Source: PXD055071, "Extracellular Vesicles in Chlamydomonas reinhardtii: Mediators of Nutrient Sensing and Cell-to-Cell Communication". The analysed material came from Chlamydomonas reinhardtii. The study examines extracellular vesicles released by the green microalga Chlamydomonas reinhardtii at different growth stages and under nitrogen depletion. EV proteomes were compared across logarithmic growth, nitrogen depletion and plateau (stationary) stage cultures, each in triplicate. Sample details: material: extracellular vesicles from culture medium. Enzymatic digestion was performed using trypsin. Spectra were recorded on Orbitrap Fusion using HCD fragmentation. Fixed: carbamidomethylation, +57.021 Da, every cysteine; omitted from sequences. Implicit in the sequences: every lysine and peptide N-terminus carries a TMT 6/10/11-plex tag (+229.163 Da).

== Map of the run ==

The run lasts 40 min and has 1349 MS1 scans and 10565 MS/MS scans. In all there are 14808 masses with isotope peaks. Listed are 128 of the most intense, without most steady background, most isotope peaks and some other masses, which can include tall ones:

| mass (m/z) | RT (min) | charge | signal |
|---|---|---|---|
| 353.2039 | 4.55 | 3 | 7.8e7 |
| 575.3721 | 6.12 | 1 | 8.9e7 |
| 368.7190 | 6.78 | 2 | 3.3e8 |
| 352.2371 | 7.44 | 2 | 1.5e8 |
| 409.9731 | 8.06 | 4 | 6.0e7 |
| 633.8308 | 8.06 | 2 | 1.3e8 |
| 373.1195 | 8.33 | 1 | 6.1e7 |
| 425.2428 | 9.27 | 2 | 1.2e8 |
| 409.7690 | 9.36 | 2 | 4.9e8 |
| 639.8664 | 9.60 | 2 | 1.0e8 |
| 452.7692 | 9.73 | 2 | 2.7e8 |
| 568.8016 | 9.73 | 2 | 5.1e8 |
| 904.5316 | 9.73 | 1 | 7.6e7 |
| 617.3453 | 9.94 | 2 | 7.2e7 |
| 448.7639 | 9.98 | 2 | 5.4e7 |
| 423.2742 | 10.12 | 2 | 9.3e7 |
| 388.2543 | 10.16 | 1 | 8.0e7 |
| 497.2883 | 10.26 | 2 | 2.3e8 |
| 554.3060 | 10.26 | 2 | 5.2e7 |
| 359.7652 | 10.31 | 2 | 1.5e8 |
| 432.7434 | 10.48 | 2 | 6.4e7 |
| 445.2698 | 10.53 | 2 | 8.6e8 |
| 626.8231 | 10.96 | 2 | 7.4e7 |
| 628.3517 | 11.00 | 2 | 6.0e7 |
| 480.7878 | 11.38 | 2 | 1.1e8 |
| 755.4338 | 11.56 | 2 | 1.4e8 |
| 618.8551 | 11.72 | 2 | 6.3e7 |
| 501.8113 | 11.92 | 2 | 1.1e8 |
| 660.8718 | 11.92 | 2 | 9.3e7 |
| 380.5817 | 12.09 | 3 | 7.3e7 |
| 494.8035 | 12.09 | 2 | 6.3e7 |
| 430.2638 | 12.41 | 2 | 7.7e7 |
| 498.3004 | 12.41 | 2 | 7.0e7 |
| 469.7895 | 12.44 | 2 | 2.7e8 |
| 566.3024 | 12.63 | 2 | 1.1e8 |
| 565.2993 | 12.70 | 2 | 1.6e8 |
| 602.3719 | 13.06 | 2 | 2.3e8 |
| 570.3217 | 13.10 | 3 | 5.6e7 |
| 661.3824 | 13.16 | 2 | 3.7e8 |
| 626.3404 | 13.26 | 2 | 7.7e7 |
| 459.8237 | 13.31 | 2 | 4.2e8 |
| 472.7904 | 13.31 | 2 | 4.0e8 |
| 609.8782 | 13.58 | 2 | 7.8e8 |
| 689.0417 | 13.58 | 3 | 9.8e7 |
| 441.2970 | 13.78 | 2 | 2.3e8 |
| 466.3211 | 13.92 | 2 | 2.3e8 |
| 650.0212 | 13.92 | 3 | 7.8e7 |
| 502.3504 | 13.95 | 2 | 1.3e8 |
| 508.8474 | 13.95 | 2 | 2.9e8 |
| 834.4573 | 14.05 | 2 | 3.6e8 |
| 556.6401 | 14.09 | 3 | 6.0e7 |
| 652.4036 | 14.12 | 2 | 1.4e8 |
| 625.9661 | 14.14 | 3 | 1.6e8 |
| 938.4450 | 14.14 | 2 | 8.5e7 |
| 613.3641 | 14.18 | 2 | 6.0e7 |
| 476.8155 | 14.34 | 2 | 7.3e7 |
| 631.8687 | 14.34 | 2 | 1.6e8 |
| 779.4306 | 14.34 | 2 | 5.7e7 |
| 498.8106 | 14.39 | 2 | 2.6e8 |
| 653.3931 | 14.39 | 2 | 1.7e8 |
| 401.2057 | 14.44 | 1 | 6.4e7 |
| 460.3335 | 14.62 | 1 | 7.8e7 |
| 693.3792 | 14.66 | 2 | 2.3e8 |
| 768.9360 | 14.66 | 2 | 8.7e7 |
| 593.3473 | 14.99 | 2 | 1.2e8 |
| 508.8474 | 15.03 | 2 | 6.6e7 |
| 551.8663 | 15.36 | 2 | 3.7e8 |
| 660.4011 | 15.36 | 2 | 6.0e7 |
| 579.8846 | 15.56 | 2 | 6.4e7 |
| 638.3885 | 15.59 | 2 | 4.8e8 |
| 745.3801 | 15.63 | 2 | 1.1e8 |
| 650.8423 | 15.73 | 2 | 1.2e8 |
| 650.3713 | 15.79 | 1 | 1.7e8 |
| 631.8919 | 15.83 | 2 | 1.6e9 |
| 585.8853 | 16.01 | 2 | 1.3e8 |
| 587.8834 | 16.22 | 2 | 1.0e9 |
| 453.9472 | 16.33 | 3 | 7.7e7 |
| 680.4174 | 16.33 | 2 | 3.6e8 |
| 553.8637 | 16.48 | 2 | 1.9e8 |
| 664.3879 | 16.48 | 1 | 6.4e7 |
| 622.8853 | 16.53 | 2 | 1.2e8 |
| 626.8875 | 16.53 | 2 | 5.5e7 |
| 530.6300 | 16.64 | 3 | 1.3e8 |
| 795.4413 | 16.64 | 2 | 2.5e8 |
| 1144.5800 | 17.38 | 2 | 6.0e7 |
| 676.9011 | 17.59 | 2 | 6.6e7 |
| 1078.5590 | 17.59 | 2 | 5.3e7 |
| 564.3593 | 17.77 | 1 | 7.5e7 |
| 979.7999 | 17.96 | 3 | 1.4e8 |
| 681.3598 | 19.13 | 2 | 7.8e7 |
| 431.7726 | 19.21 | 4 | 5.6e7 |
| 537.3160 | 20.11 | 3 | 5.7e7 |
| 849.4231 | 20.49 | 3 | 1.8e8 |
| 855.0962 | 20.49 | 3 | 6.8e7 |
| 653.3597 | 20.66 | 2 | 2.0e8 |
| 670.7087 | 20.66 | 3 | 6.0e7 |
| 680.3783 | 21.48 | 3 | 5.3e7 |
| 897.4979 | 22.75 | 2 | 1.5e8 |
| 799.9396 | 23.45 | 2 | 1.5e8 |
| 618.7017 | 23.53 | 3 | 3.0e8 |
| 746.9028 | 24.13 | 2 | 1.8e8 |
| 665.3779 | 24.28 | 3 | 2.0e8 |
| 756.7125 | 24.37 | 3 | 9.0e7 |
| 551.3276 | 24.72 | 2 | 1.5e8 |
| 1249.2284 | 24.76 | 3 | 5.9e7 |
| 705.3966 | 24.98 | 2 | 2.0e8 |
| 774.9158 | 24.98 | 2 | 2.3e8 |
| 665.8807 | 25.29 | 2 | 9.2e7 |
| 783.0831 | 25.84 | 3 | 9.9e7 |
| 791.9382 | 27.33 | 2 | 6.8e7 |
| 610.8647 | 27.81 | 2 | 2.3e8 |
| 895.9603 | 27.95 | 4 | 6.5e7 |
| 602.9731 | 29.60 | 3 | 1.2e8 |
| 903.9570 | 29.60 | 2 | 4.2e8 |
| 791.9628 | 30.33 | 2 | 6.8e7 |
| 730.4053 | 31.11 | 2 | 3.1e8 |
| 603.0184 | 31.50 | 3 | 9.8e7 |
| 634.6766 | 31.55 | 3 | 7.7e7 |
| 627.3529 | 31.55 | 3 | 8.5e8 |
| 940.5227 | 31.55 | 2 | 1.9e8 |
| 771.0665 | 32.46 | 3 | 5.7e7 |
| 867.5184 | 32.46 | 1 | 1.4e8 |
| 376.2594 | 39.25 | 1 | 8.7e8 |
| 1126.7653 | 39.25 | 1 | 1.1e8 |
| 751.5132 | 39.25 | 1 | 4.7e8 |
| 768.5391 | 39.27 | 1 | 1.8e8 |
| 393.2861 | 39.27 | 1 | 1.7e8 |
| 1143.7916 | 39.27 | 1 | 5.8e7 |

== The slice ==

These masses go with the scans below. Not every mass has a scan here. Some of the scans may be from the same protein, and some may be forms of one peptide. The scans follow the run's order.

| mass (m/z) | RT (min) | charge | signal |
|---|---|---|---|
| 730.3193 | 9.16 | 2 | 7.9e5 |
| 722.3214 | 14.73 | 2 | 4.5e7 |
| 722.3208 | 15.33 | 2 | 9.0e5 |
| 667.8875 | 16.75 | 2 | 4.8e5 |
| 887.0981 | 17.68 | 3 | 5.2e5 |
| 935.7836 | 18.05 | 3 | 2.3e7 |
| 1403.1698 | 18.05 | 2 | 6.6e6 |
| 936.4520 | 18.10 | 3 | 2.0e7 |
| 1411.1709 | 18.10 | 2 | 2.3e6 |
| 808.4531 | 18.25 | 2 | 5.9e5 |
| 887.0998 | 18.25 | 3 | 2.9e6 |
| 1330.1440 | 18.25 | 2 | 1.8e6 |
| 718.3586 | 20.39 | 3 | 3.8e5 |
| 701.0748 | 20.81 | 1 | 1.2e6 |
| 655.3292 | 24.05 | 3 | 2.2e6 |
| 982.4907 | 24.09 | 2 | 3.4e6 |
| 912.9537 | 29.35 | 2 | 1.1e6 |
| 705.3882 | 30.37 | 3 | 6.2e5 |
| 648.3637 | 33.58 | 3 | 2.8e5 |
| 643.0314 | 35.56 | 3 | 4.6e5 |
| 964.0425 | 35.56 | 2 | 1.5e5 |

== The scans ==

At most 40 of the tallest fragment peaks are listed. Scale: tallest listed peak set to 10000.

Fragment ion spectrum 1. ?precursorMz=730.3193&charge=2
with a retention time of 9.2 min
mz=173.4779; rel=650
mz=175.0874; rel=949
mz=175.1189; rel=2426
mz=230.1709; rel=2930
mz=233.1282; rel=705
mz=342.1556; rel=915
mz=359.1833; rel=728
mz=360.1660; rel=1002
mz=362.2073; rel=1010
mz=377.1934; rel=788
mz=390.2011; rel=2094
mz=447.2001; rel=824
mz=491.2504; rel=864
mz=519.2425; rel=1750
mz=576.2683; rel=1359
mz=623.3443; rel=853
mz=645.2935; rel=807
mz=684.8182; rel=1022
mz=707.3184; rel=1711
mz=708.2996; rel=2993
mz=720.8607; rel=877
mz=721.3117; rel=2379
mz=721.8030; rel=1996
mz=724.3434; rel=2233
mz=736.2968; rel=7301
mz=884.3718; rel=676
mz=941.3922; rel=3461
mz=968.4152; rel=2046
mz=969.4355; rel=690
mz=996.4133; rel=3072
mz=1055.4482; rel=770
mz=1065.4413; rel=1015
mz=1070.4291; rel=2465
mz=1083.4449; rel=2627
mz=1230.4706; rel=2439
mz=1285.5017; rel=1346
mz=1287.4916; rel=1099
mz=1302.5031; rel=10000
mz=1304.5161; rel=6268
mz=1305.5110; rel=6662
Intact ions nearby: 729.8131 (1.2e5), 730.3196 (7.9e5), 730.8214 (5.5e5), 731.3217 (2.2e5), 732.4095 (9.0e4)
Fragment ions: [(175.12, "y1 +R"), (377.19, "y2 +W(ox)"), (724.34, "y5 +PYS"), (884.37, "y6 +C"), (941.39, "y7 +G"), (1070.43, "y8 +E"), (390.20, "b1 +C"), (519.24, "b2 +E"), (576.27, "b3 +G"), (736.30, "b4 +C"), (996.41, "b6 +PY"), (1083.44, "b7 +S"), (359.18, "y2-H2O"), (360.17, "y2-NH3"), (447.20, "y3-NH3"), (707.32, "y5-NH3"), (1065.44, "b7-H2O"), (362.21, "a1"), (491.25, "a2"), (708.30, "a4"), (968.42, "a6"), (1055.45, "a7"), (721.31, "precursor-H2O 2+"), (721.80, "precursor-NH3 2+"), (230.17, "whole tag")]
Best candidate: CEGCPYSW(ox)R - 90%
From: Flagellar associated protein (CHLRE_02g077800v5, A0A2K3E0C1)

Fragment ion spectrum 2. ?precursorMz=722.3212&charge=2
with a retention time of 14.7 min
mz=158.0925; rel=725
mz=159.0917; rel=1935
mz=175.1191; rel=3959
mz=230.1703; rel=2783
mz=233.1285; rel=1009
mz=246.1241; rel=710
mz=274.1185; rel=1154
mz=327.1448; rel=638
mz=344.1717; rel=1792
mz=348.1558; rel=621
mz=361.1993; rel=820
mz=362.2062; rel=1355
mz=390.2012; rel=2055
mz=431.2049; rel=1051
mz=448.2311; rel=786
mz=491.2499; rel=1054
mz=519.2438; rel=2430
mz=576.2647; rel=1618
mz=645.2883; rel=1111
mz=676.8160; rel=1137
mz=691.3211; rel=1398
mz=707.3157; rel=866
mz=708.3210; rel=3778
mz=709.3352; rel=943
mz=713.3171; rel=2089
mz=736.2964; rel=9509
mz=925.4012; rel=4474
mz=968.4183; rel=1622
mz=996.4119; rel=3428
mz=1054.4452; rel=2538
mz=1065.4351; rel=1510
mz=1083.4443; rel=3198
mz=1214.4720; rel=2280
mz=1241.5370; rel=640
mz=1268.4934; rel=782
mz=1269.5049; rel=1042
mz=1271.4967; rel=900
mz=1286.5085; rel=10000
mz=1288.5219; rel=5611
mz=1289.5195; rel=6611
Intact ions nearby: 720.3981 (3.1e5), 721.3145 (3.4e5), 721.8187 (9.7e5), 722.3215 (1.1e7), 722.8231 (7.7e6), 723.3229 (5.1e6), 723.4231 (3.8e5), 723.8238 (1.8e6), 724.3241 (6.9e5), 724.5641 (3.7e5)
Relative to scan 1, the neutral mass is about 16.00 Da lighter. The peaks in common include that scan's b1, b2, b3, b4, b6, b7 and y1. Shifted by that mass: scan 1's y2 to 361.20, y7 to 925.40, y8 to 1054.45.
Fragment ions: [(175.12, "y1 +R"), (361.20, "y2 +W"), (448.23, "y3 +S"), (925.40, "y7"), (1054.45, "y8 +E"), (390.20, "b1 +C"), (519.24, "b2 +E"), (576.26, "b3 +G"), (736.30, "b4 +C"), (996.41, "b6 +PY"), (1083.44, "b7 +S"), (158.09, "y1-NH3"), (344.17, "y2-NH3"), (431.20, "y3-NH3"), (691.32, "y5-NH3"), (1065.44, "b7-H2O"), (362.21, "a1"), (491.25, "a2"), (968.42, "a6"), (713.32, "precursor-H2O 2+"), (246.12, "internal-SW-CO"), (274.12, "internal-SW"), (348.16, "internal-PYS"), (159.09, "imm. W"), (230.17, "whole tag")]
Best candidate: CEGCPYSWR - 99%
From: Flagellar associated protein (CHLRE_02g077800v5, A0A2K3E0C1)

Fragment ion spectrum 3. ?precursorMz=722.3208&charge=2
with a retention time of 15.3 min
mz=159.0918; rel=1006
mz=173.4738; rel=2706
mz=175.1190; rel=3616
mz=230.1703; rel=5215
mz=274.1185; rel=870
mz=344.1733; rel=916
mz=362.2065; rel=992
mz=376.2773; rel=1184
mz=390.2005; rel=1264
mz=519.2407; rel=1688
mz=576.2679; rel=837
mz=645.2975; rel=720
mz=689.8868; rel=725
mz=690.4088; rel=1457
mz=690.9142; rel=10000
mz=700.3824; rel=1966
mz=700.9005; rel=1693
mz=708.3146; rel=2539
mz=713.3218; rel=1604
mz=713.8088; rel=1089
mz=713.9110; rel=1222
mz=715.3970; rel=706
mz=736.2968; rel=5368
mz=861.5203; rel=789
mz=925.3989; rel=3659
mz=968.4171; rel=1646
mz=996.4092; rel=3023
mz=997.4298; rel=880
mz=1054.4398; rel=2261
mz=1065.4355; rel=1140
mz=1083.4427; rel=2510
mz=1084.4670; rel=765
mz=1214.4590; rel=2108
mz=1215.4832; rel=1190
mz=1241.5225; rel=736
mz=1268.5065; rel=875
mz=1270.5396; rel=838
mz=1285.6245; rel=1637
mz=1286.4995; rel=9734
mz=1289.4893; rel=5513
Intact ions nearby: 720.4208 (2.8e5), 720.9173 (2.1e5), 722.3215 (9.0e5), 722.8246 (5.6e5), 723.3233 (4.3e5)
Same precursor as scan 2. Shared peaks include that scan's b2, b3, b4, b6, b7, y1, y7 and y8.
Fragment ions: [(175.12, "y1 +R"), (925.40, "y7"), (1054.44, "y8 +E"), (390.20, "b1 +C"), (519.24, "b2 +E"), (576.27, "b3 +G"), (736.30, "b4 +C"), (996.41, "b6 +PY"), (1083.44, "b7 +S"), (344.17, "y2-NH3"), (1065.44, "b7-H2O"), (362.21, "a1"), (968.42, "a6"), (713.32, "precursor-H2O 2+"), (713.81, "precursor-NH3 2+"), (159.09, "imm. W"), (230.17, "whole tag")]
Best candidate: CEGCPYSWR - 99%
From: Flagellar associated protein (CHLRE_02g077800v5, A0A2K3E0C1)

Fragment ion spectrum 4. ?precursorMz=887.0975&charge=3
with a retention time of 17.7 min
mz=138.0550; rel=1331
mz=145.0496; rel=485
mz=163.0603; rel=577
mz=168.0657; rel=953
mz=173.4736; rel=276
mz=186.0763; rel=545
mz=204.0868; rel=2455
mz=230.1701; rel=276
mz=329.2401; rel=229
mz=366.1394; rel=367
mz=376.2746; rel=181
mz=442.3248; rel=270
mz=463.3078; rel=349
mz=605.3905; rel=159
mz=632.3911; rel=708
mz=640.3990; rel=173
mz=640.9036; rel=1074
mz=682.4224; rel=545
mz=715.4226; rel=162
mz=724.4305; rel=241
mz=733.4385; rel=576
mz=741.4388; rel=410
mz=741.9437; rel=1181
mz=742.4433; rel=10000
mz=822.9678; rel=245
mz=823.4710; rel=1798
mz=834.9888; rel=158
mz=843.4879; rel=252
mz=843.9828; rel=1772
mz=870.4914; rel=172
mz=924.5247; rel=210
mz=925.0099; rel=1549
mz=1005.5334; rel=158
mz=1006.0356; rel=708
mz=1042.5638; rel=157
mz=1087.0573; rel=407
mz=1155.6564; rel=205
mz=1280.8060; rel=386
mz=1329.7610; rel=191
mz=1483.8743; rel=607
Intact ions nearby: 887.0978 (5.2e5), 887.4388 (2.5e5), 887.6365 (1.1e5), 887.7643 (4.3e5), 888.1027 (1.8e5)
Fragment ions: [(376.27, "y1 +K"), (463.31, "y2 +S"), (329.24, "b1 +V"), (442.32, "b2 +L"), (605.39, "b3 +Y"), (138.06, "HexNAc fragment oxonium"), (168.07, "HexNAc-2H2O oxonium"), (186.08, "HexNAc-H2O oxonium"), (204.09, "HexNAc oxonium"), (366.14, "HexHexNAc oxonium"), (640.90, "Y0 2+"), (742.44, "Y1 2+"), (843.98, "Y2 2+"), (925.01, "Y3 2+"), (1006.04, "Y4 2+"), (1087.06, "Y5 2+"), (1280.81, "Y0"), (1483.87, "Y1"), (230.17, "whole tag")]
Best candidate: VLYNVSK carrying about 1378 Da of N-glycan of unsettled composition - 90%
From: Flagellar associated protein (CHLRE_02g077800v5, A0A2K3E0C1)

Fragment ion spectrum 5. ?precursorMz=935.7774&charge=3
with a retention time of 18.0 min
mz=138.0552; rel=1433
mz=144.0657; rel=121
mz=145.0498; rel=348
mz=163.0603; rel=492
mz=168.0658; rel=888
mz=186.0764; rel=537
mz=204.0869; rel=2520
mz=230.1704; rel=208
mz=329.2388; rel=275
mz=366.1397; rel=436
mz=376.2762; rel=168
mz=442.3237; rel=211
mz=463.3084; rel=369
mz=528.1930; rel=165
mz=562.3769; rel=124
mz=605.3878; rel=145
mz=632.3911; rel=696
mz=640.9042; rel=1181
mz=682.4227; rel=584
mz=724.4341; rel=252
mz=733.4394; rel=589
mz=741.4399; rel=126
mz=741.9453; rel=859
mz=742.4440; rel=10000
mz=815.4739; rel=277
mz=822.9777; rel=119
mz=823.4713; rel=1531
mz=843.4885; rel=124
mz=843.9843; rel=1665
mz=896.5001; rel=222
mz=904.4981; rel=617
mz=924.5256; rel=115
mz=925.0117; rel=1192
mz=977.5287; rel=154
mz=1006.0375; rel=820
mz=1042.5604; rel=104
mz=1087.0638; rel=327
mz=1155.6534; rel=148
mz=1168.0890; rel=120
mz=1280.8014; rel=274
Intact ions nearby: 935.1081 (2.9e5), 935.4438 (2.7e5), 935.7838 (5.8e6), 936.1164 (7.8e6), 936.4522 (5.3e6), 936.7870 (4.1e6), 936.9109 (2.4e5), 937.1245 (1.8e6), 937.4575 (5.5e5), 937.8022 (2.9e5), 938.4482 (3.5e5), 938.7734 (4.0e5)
Fragment ions: [(376.28, "y1 +K"), (463.31, "y2 +S"), (562.38, "y3 +V"), (329.24, "b1 +V"), (442.32, "b2 +L"), (605.39, "b3 +Y"), (138.06, "HexNAc fragment oxonium"), (144.07, "HexNAc fragment oxonium"), (168.07, "HexNAc-2H2O oxonium"), (186.08, "HexNAc-H2O oxonium"), (204.09, "HexNAc oxonium"), (366.14, "HexHexNAc oxonium"), (528.19, "Hex2HexNAc oxonium"), (640.90, "Y0 2+"), (742.44, "Y1 2+"), (815.47, "Y1+Fuc 2+"), (843.98, "Y2 2+"), (925.01, "Y3 2+"), (1006.04, "Y4 2+"), (1087.06, "Y5 2+"), (1280.80, "Y0"), (230.17, "whole tag")]
Best candidate: VLYN(HexNAc2Hex6Fuc1)VSK - 90%
From: Flagellar associated protein (CHLRE_02g077800v5, A0A2K3E0C1)

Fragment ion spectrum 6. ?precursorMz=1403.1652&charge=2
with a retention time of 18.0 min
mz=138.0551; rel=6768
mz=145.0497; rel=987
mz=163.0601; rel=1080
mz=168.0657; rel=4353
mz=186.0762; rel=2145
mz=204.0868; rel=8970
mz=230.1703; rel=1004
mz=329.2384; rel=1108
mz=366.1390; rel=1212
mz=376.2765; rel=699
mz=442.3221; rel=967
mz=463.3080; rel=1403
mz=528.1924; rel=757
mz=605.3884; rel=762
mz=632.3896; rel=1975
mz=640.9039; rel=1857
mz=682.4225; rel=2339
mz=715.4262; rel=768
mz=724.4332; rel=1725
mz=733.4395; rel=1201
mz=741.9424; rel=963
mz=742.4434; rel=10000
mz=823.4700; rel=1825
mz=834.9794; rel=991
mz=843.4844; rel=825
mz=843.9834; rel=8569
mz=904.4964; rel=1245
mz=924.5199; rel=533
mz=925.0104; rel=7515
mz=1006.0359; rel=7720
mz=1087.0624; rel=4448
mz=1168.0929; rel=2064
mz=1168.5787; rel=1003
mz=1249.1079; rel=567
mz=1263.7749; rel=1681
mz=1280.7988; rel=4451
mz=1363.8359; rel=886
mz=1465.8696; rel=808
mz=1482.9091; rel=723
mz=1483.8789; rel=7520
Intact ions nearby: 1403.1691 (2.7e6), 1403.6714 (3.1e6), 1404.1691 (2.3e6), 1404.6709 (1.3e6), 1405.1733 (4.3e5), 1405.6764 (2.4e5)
Fragment ions: [(376.28, "y1 +K"), (463.31, "y2 +S"), (329.24, "b1 +V"), (442.32, "b2 +L"), (605.39, "b3 +Y"), (138.06, "HexNAc fragment oxonium"), (168.07, "HexNAc-2H2O oxonium"), (186.08, "HexNAc-H2O oxonium"), (204.09, "HexNAc oxonium"), (366.14, "HexHexNAc oxonium"), (528.19, "Hex2HexNAc oxonium"), (640.90, "Y0 2+"), (742.44, "Y1 2+"), (843.98, "Y2 2+"), (925.01, "Y3 2+"), (1006.04, "Y4 2+"), (1087.06, "Y5 2+"), (1280.80, "Y0"), (1483.88, "Y1"), (230.17, "whole tag")]
Best candidate: VLYNVSK with an N-glycan of about 1525 Da, composition not settled - 90%
From: Flagellar associated protein (CHLRE_02g077800v5, A0A2K3E0C1)

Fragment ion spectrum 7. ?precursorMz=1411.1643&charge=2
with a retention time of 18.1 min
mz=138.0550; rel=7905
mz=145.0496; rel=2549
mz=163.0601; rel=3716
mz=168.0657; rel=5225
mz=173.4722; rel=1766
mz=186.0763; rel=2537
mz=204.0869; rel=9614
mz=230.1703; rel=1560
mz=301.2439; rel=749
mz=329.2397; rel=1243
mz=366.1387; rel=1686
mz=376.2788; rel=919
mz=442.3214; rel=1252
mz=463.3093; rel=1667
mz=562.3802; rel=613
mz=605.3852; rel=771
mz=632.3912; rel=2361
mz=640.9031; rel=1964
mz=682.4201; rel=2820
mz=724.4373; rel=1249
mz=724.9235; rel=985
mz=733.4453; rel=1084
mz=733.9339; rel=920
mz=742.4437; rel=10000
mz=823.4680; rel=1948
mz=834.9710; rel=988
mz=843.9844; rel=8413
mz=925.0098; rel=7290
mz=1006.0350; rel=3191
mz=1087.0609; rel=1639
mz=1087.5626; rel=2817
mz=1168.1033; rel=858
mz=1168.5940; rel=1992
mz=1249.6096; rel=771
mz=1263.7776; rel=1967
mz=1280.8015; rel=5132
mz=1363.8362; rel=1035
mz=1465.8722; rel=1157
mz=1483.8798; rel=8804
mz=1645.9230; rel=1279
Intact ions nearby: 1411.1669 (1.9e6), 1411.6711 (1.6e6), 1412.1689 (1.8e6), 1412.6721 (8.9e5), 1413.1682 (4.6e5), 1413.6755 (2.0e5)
Fragment ions: [(376.28, "y1 +K"), (463.31, "y2 +S"), (562.38, "y3 +V"), (329.24, "b1 +V"), (442.32, "b2 +L"), (605.39, "b3 +Y"), (301.24, "a1"), (138.06, "HexNAc fragment oxonium"), (168.07, "HexNAc-2H2O oxonium"), (186.08, "HexNAc-H2O oxonium"), (204.09, "HexNAc oxonium"), (366.14, "HexHexNAc oxonium"), (640.90, "Y0 2+"), (742.44, "Y1 2+"), (843.98, "Y2 2+"), (925.01, "Y3 2+"), (1006.04, "Y4 2+"), (1087.06, "Y5 2+"), (1280.80, "Y0"), (1483.88, "Y1"), (230.17, "whole tag"), (1087.56, "Y5 2+ 13C")]
Best candidate: VLYN(HexNAc2Hex7)VSK - 90%
From: Flagellar associated protein (CHLRE_02g077800v5, A0A2K3E0C1)

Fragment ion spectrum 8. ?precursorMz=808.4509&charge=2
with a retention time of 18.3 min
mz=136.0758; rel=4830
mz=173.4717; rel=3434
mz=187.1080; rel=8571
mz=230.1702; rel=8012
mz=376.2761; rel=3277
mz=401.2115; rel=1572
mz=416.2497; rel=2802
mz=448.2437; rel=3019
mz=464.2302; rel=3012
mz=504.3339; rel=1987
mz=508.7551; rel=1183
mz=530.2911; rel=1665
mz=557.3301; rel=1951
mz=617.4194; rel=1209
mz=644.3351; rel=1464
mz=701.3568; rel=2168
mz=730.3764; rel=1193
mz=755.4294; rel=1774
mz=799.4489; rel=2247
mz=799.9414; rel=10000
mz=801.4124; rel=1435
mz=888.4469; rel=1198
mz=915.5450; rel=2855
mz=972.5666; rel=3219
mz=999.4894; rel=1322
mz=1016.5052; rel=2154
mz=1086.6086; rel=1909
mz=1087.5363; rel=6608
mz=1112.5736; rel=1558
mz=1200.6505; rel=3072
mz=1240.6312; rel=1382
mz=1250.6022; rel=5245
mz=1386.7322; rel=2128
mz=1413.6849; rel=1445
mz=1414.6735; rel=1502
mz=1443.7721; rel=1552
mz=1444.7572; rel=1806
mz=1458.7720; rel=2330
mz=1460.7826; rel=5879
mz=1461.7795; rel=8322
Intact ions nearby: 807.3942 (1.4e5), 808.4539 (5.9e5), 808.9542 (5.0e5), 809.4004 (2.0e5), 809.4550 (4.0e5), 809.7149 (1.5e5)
Fragment ions: [(376.28, "y1 +K"), (504.33, "y2 +Q"), (617.42, "y3 +L"), (915.55, "y6 +PSN"), (972.57, "y7 +G"), (1086.61, "y8 +N"), (1200.65, "y9 +N"), (416.25, "b1 +W"), (530.29, "b2 +N"), (644.34, "b3 +N"), (701.36, "b4 +G"), (999.49, "b7 +PSN"), (1112.57, "b8 +L"), (1240.63, "b9 +Q"), (799.45, "precursor-H2O 2+"), (799.94, "precursor-NH3 2+"), (230.17, "whole tag")]
Best candidate: WNNGPSNLQK - 95%
From: Flagellar associated protein (CHLRE_02g077800v5, A0A2K3E0C1)

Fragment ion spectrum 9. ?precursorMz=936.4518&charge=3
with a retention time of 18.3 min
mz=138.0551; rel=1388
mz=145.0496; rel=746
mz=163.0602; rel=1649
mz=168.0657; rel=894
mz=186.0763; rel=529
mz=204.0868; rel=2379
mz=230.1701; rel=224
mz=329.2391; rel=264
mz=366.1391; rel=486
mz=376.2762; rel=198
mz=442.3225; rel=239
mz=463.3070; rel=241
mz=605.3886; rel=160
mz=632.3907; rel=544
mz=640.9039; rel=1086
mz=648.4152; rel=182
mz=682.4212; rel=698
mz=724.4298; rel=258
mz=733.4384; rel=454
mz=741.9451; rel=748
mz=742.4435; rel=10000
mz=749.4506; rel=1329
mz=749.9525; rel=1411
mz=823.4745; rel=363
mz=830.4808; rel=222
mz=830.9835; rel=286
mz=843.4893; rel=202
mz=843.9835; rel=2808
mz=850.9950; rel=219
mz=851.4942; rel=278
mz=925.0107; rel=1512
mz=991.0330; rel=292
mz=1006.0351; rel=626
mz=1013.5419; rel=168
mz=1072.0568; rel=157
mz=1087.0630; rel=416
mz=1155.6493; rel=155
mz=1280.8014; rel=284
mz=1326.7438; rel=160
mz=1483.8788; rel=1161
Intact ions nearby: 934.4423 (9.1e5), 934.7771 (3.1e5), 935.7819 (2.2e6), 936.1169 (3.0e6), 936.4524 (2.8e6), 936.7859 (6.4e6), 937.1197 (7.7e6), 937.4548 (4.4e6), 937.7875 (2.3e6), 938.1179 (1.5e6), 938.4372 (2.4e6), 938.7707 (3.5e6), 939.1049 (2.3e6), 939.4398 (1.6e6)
Fragment ions: [(376.28, "y1 +K"), (463.31, "y2 +S"), (329.24, "b1 +V"), (442.32, "b2 +L"), (605.39, "b3 +Y"), (138.06, "HexNAc fragment oxonium"), (168.07, "HexNAc-2H2O oxonium"), (186.08, "HexNAc-H2O oxonium"), (204.09, "HexNAc oxonium"), (366.14, "HexHexNAc oxonium"), (640.90, "Y0 2+"), (742.44, "Y1 2+"), (843.98, "Y2 2+"), (925.01, "Y3 2+"), (1006.04, "Y4 2+"), (1087.06, "Y5 2+"), (1280.80, "Y0"), (1483.88, "Y1"), (230.17, "whole tag")]
Best candidate: VLYNVSK with an N-glycan of about 1525 Da, composition not settled, taking the precursor as the M+2 isotope peak - 90%
From: Flagellar associated protein (CHLRE_02g077800v5, A0A2K3E0C1)

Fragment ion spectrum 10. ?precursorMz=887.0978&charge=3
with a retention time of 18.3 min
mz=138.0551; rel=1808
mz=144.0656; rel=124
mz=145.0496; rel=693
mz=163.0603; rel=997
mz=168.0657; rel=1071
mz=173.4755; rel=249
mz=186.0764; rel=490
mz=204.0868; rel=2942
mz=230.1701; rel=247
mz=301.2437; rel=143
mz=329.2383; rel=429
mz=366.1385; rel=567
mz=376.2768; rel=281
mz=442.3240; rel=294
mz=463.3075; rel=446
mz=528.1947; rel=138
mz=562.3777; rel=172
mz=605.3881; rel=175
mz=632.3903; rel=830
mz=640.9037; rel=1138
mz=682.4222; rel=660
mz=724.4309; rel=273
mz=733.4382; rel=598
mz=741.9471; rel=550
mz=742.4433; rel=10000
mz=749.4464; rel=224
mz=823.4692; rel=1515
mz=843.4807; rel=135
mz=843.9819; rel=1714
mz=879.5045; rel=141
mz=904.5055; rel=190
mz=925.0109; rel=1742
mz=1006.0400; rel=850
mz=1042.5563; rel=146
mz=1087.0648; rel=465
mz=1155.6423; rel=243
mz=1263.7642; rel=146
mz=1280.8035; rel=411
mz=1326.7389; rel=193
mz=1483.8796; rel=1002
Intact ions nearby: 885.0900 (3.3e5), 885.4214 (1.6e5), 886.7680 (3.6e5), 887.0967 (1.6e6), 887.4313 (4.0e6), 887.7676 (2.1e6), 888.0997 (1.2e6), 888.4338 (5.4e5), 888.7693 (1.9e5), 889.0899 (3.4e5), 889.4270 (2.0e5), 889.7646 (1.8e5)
Fragment ions: [(376.28, "y1 +K"), (463.31, "y2 +S"), (562.38, "y3 +V"), (329.24, "b1 +V"), (442.32, "b2 +L"), (605.39, "b3 +Y"), (301.24, "a1"), (138.06, "HexNAc fragment oxonium"), (144.07, "HexNAc fragment oxonium"), (168.07, "HexNAc-2H2O oxonium"), (186.08, "HexNAc-H2O oxonium"), (204.09, "HexNAc oxonium"), (366.14, "HexHexNAc oxonium"), (528.19, "Hex2HexNAc oxonium"), (640.90, "Y0 2+"), (742.44, "Y1 2+"), (843.98, "Y2 2+"), (925.01, "Y3 2+"), (1006.04, "Y4 2+"), (1087.06, "Y5 2+"), (1280.80, "Y0"), (1483.88, "Y1"), (230.17, "whole tag")]
Best candidate: VLYN(HexNAc2Hex6)VSK - 90%
From: Flagellar associated protein (CHLRE_02g077800v5, A0A2K3E0C1)

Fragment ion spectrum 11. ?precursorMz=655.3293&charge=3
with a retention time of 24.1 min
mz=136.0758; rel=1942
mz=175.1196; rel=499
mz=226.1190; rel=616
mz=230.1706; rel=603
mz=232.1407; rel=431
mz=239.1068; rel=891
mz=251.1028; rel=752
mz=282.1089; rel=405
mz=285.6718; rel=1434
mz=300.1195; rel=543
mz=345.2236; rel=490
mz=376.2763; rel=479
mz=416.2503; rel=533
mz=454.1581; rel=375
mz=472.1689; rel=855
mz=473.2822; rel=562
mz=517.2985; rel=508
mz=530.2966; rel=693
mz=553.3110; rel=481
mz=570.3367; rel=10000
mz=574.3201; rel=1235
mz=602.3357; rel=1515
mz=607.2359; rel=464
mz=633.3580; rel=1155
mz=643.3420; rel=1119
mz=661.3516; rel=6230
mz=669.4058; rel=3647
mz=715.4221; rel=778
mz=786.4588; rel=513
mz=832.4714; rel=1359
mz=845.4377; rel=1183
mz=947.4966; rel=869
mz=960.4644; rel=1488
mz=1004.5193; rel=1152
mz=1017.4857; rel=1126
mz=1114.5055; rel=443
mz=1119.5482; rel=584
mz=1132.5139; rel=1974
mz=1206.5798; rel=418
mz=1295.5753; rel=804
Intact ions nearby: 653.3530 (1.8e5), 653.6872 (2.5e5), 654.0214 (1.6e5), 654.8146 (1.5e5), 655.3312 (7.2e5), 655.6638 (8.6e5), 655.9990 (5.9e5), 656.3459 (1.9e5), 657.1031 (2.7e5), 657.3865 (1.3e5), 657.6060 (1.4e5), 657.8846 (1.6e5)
Fragment ions: [(175.12, "y1 +R"), (232.14, "y2 +G"), (345.22, "y3 +L"), (473.28, "y4 +Q"), (570.34, "y5 +P"), (285.67, "y5 2+"), (669.41, "y6 +V"), (832.47, "y7 +Y"), (947.50, "y8 +N(deam)"), (1004.52, "y9 +G"), (1119.55, "y10 +D"), (1206.58, "y11 +S"), (416.25, "b1 +W"), (517.30, "b2 +T"), (574.32, "b3 +G"), (661.35, "b4 +S"), (845.44, "b6 +PS"), (960.46, "b7 +D"), (1017.49, "b8 +G"), (1132.51, "b9 +N(deam)"), (1295.58, "b10 +Y"), (553.31, "y5-NH3"), (643.34, "b4-H2O"), (1114.51, "b9-H2O"), (633.36, "a4"), (226.12, "internal-PQ"), (282.11, "internal-PSD-H2O"), (300.12, "internal-PSD"), (472.17, "internal-PSDGN(deam)"), (136.08, "imm. Y"), (230.17, "whole tag")]
Best candidate: WTGSPSDGN(deam)YVPQLGR - 99%
From: Flagellar associated protein (CHLRE_02g077800v5, A0A2K3E0C1)

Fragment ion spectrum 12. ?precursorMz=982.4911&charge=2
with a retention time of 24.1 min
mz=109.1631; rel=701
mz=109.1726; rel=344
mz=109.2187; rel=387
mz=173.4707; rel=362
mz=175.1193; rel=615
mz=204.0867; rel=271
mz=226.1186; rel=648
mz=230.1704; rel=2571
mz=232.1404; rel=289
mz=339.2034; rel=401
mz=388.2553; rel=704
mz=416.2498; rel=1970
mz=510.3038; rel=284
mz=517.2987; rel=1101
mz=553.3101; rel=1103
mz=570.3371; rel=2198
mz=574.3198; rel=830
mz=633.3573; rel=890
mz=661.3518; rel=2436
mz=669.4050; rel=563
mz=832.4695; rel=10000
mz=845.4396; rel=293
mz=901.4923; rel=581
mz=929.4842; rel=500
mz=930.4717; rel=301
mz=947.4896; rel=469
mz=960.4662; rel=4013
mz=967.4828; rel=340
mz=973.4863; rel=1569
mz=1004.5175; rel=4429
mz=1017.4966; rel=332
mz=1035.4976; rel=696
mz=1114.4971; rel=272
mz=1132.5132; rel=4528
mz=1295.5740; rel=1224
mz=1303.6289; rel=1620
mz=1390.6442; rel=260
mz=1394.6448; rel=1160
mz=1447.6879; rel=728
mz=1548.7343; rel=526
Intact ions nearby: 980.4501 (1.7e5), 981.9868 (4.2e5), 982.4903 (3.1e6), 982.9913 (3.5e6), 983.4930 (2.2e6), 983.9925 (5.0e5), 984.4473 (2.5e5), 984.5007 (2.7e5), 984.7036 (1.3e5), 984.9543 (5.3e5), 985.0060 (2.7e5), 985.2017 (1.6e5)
The same neutral mass as scan 11, at another charge and at about the same time. Shared peaks include that scan's b10, y1, y2, y5, y6, y7, y8 and y9.
Fragment ions: [(175.12, "y1 +R"), (232.14, "y2 +G"), (570.34, "y5 +PQL"), (669.41, "y6 +V"), (832.47, "y7 +Y"), (947.49, "y8 +N(deam)"), (1004.52, "y9 +G"), (1303.63, "y12 +PSD"), (1447.69, "y14 +GS"), (1548.73, "y15 +T"), (416.25, "b1 +W"), (517.30, "b2 +T"), (574.32, "b3 +G"), (661.35, "b4 +S"), (845.44, "b6 +PS"), (960.47, "b7 +D"), (1132.51, "b9 +GN(deam)"), (1295.57, "b10 +Y"), (1394.64, "b11 +V"), (553.31, "y5-NH3"), (930.47, "y8-NH3"), (1114.50, "b9-H2O"), (388.26, "a1"), (633.36, "a4"), (973.49, "precursor-H2O 2+"), (226.12, "internal-PQ"), (339.20, "internal-PQL"), (230.17, "whole tag")]
Best candidate: WTGSPSDGN(deam)YVPQLGR - 99%
From: Flagellar associated protein (CHLRE_02g077800v5, A0A2K3E0C1)

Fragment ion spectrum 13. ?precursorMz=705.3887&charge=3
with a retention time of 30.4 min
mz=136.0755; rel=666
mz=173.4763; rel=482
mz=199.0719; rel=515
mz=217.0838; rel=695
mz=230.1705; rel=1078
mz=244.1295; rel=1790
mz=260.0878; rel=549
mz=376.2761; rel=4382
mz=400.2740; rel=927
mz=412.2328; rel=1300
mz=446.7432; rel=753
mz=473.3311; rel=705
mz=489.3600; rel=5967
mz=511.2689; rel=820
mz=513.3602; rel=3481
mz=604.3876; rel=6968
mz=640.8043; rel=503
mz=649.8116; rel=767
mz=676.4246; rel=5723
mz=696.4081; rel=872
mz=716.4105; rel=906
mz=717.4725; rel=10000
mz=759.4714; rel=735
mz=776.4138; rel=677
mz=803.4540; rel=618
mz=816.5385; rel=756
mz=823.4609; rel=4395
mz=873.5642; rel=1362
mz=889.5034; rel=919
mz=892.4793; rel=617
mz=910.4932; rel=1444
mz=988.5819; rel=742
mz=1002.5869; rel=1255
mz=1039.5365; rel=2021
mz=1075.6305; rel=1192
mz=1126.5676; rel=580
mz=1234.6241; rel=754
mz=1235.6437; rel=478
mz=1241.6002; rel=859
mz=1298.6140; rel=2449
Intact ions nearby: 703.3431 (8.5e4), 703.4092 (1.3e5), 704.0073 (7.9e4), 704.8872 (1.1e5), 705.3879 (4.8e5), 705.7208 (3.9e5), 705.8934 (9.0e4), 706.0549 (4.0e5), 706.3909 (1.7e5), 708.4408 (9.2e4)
Fragment ions: [(376.28, "y1 +K"), (489.36, "y2 +L"), (604.39, "y3 +D"), (717.47, "y4 +L"), (816.54, "y5 +V"), (873.56, "y6 +G"), (988.58, "y7 +D"), (1075.63, "y8 +S"), (400.27, "b2 +VA"), (513.36, "b3 +L"), (676.42, "b4 +Y"), (823.46, "b5 +M(ox)"), (910.49, "b6 +S"), (1039.54, "b7 +E"), (1126.57, "b8 +S"), (1241.60, "b9 +D"), (1298.61, "b10 +G"), (892.48, "b6-H2O"), (1234.62, "b10-CH4SO"), (199.07, "internal-SE-H2O"), (217.08, "internal-SE"), (260.09, "internal-SDG"), (136.08, "imm. Y"), (230.17, "whole tag")]
Best candidate: VALYM(ox)SESDGVLDLK - 99%
From: Flagellar associated protein (CHLRE_02g077800v5, A0A2K3E0C1)

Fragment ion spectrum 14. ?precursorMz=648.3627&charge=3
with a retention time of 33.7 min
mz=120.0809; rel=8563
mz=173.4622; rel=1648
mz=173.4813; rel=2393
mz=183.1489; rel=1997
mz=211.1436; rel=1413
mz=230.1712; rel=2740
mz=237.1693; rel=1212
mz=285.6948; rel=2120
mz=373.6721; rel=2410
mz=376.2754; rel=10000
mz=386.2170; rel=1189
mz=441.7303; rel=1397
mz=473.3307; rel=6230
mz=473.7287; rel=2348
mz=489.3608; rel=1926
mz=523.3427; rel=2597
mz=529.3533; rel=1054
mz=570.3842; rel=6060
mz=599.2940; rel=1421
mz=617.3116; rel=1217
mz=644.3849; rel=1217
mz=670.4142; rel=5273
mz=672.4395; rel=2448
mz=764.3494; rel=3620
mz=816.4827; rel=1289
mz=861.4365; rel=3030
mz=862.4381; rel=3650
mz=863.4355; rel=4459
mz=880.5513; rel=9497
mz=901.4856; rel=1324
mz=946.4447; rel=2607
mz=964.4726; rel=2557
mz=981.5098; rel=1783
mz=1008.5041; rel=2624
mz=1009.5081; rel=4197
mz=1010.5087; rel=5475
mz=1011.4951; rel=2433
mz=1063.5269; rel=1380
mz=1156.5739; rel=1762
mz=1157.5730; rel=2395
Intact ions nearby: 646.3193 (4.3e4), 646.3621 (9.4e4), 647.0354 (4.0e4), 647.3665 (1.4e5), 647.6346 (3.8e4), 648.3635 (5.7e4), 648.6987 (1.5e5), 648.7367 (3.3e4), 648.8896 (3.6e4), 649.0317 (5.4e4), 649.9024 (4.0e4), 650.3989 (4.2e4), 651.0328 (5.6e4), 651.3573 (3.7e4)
Fragment ions: [(376.28, "y1 +K"), (523.34, "y2 +F"), (670.41, "y3 +F"), (880.55, "y5 +PL"), (617.31, "b4"), (764.35, "b5 +M(ox)"), (964.47, "b7 +VT"), (1063.53, "b8 +V"), (599.29, "b4-H2O"), (946.44, "b7-H2O"), (120.08, "imm. F"), (230.17, "whole tag")]
Best candidate: ANDSM(ox)VTVPLFFK - 99%
From: Flagellar associated protein (CHLRE_02g077800v5, A0A2K3E0C1)

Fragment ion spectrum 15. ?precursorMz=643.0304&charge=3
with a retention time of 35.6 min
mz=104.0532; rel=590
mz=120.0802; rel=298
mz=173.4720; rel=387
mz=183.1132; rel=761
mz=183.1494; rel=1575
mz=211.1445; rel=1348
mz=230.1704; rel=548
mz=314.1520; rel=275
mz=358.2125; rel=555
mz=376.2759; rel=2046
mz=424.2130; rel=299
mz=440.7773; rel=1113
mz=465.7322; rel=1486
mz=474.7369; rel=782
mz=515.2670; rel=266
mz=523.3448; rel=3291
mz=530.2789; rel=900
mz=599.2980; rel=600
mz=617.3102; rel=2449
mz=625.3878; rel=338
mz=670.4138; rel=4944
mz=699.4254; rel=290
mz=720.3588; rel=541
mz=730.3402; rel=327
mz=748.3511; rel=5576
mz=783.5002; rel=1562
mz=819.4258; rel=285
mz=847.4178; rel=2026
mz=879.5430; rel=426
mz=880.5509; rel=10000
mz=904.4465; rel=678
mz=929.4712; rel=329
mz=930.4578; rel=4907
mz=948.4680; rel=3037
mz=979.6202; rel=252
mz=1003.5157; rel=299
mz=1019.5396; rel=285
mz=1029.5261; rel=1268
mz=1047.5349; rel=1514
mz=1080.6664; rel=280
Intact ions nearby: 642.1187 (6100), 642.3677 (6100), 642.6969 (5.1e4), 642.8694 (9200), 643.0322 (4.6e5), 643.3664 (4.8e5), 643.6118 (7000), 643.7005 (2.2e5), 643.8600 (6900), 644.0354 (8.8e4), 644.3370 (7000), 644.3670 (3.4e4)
Compared with scan 14, this peptide measures about 16.00 Da lighter. The peaks in common include that scan's b4, y1, y2, y3 and y5. Moved by the same mass: scan 14's b5 to 748.35, b7 to 948.47, b8 to 1047.53.
Fragment ions: [(376.28, "y1 +K"), (523.34, "y2 +F"), (670.41, "y3 +F"), (783.50, "y4 +L"), (880.55, "y5 +P"), (440.78, "y5 2+"), (979.62, "y6 +V"), (1080.67, "y7 +T"), (530.28, "b3 +AND"), (617.31, "b4 +S"), (748.35, "b5 +M"), (847.42, "b6 +V"), (948.47, "b7 +T"), (1047.53, "b8 +V"), (599.30, "b4-H2O"), (730.34, "b5-H2O"), (930.46, "b7-H2O"), (1029.53, "b8-H2O"), (720.36, "a5"), (819.43, "a6"), (1019.54, "a8"), (183.15, "internal-PL-CO"), (211.14, "internal-PL"), (358.21, "internal-PLF"), (104.05, "imm. M"), (120.08, "imm. F"), (230.17, "whole tag")]
Best candidate: ANDSMVTVPLFFK - 99%
From: Flagellar associated protein (CHLRE_02g077800v5, A0A2K3E0C1)

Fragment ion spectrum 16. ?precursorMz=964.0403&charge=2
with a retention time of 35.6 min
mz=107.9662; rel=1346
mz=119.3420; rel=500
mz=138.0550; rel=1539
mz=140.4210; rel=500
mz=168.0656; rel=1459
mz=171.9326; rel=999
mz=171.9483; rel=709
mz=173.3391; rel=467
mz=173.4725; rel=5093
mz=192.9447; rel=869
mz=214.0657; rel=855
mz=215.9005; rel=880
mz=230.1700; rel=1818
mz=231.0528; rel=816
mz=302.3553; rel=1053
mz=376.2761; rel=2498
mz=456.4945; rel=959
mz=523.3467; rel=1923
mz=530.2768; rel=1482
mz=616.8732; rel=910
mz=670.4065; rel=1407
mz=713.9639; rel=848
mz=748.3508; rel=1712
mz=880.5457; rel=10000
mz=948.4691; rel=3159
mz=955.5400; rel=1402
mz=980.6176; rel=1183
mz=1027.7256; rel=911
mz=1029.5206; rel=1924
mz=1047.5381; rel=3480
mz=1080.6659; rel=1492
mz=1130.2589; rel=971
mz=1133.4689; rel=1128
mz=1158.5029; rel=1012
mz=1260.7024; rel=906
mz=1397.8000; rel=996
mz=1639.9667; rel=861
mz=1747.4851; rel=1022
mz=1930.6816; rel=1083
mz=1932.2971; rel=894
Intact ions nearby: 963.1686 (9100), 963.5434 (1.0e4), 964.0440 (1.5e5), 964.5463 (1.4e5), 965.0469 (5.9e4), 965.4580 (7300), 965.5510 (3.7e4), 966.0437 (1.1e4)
Same neutral mass as scan 15, at another charge and at about the same time. Recurring here: scan 15's b5, b7, b8, y1, y2, y3, y5 and y7.
Fragment ions: [(376.28, "y1 +K"), (523.35, "y2 +F"), (670.41, "y3 +F"), (880.55, "y5 +PL"), (1080.67, "y7 +TV"), (1397.80, "y10 +SMV"), (530.28, "b3 +AND"), (748.35, "b5 +SM"), (948.47, "b7 +VT"), (1047.54, "b8 +V"), (1029.52, "b8-H2O"), (955.54, "precursor-NH3 2+"), (230.17, "whole tag")]
Best candidate: ANDSMVTVPLFFK - 99%
From: Flagellar associated protein (CHLRE_02g077800v5, A0A2K3E0C1)

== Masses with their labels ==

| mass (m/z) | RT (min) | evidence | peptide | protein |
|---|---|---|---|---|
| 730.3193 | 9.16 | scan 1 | CEGCPYSW(ox)R | Flagellar associated protein (A0A2K3E0C1) |
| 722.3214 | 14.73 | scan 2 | CEGCPYSWR | Flagellar associated protein (A0A2K3E0C1) |
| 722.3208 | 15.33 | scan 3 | CEGCPYSWR | Flagellar associated protein (A0A2K3E0C1) |
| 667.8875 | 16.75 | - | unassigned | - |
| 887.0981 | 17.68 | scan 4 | VLYNVSK plus an N-glycan near 1378 Da; its composition is open | Flagellar associated protein (A0A2K3E0C1) |
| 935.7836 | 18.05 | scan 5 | VLYN(HexNAc2Hex6Fuc1)VSK | Flagellar associated protein (A0A2K3E0C1) |
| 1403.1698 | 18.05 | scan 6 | VLYNVSK, glycosylated (about 1525 Da of glycan, composition uncertain) | Flagellar associated protein (A0A2K3E0C1) |
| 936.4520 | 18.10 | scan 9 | VLYNVSK, glycosylated (about 1525 Da of glycan, composition uncertain), taking the precursor as the M+2 isotope peak | Flagellar associated protein (A0A2K3E0C1) |
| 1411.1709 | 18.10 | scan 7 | VLYN(HexNAc2Hex7)VSK | Flagellar associated protein (A0A2K3E0C1) |
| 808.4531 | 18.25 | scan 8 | WNNGPSNLQK | Flagellar associated protein (A0A2K3E0C1) |
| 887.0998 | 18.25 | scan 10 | VLYN(HexNAc2Hex6)VSK | Flagellar associated protein (A0A2K3E0C1) |
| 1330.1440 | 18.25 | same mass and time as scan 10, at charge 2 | VLYN(HexNAc2Hex6)VSK | Flagellar associated protein (A0A2K3E0C1) |
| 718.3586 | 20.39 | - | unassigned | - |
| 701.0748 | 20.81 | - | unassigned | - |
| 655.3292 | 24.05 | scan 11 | WTGSPSDGN(deam)YVPQLGR | Flagellar associated protein (A0A2K3E0C1) |
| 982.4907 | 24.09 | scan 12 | WTGSPSDGN(deam)YVPQLGR | Flagellar associated protein (A0A2K3E0C1) |
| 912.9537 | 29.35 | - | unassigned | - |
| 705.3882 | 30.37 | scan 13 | VALYM(ox)SESDGVLDLK | Flagellar associated protein (A0A2K3E0C1) |
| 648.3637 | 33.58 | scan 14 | ANDSM(ox)VTVPLFFK | Flagellar associated protein (A0A2K3E0C1) |
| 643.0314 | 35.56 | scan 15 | ANDSMVTVPLFFK | Flagellar associated protein (A0A2K3E0C1) |
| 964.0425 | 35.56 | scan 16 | ANDSMVTVPLFFK | Flagellar associated protein (A0A2K3E0C1) |

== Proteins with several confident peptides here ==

- Scans 1, 2, 3, 4, 5, 6, 7, 8, 9, 10, 11, 12, 13, 14, 15 and 16: 6 peptides of Flagellar associated protein (CHLRE_02g077800v5, A0A2K3E0C1). These scans cover residues 29-53, 654-675 and 701-723 of its 813 residues.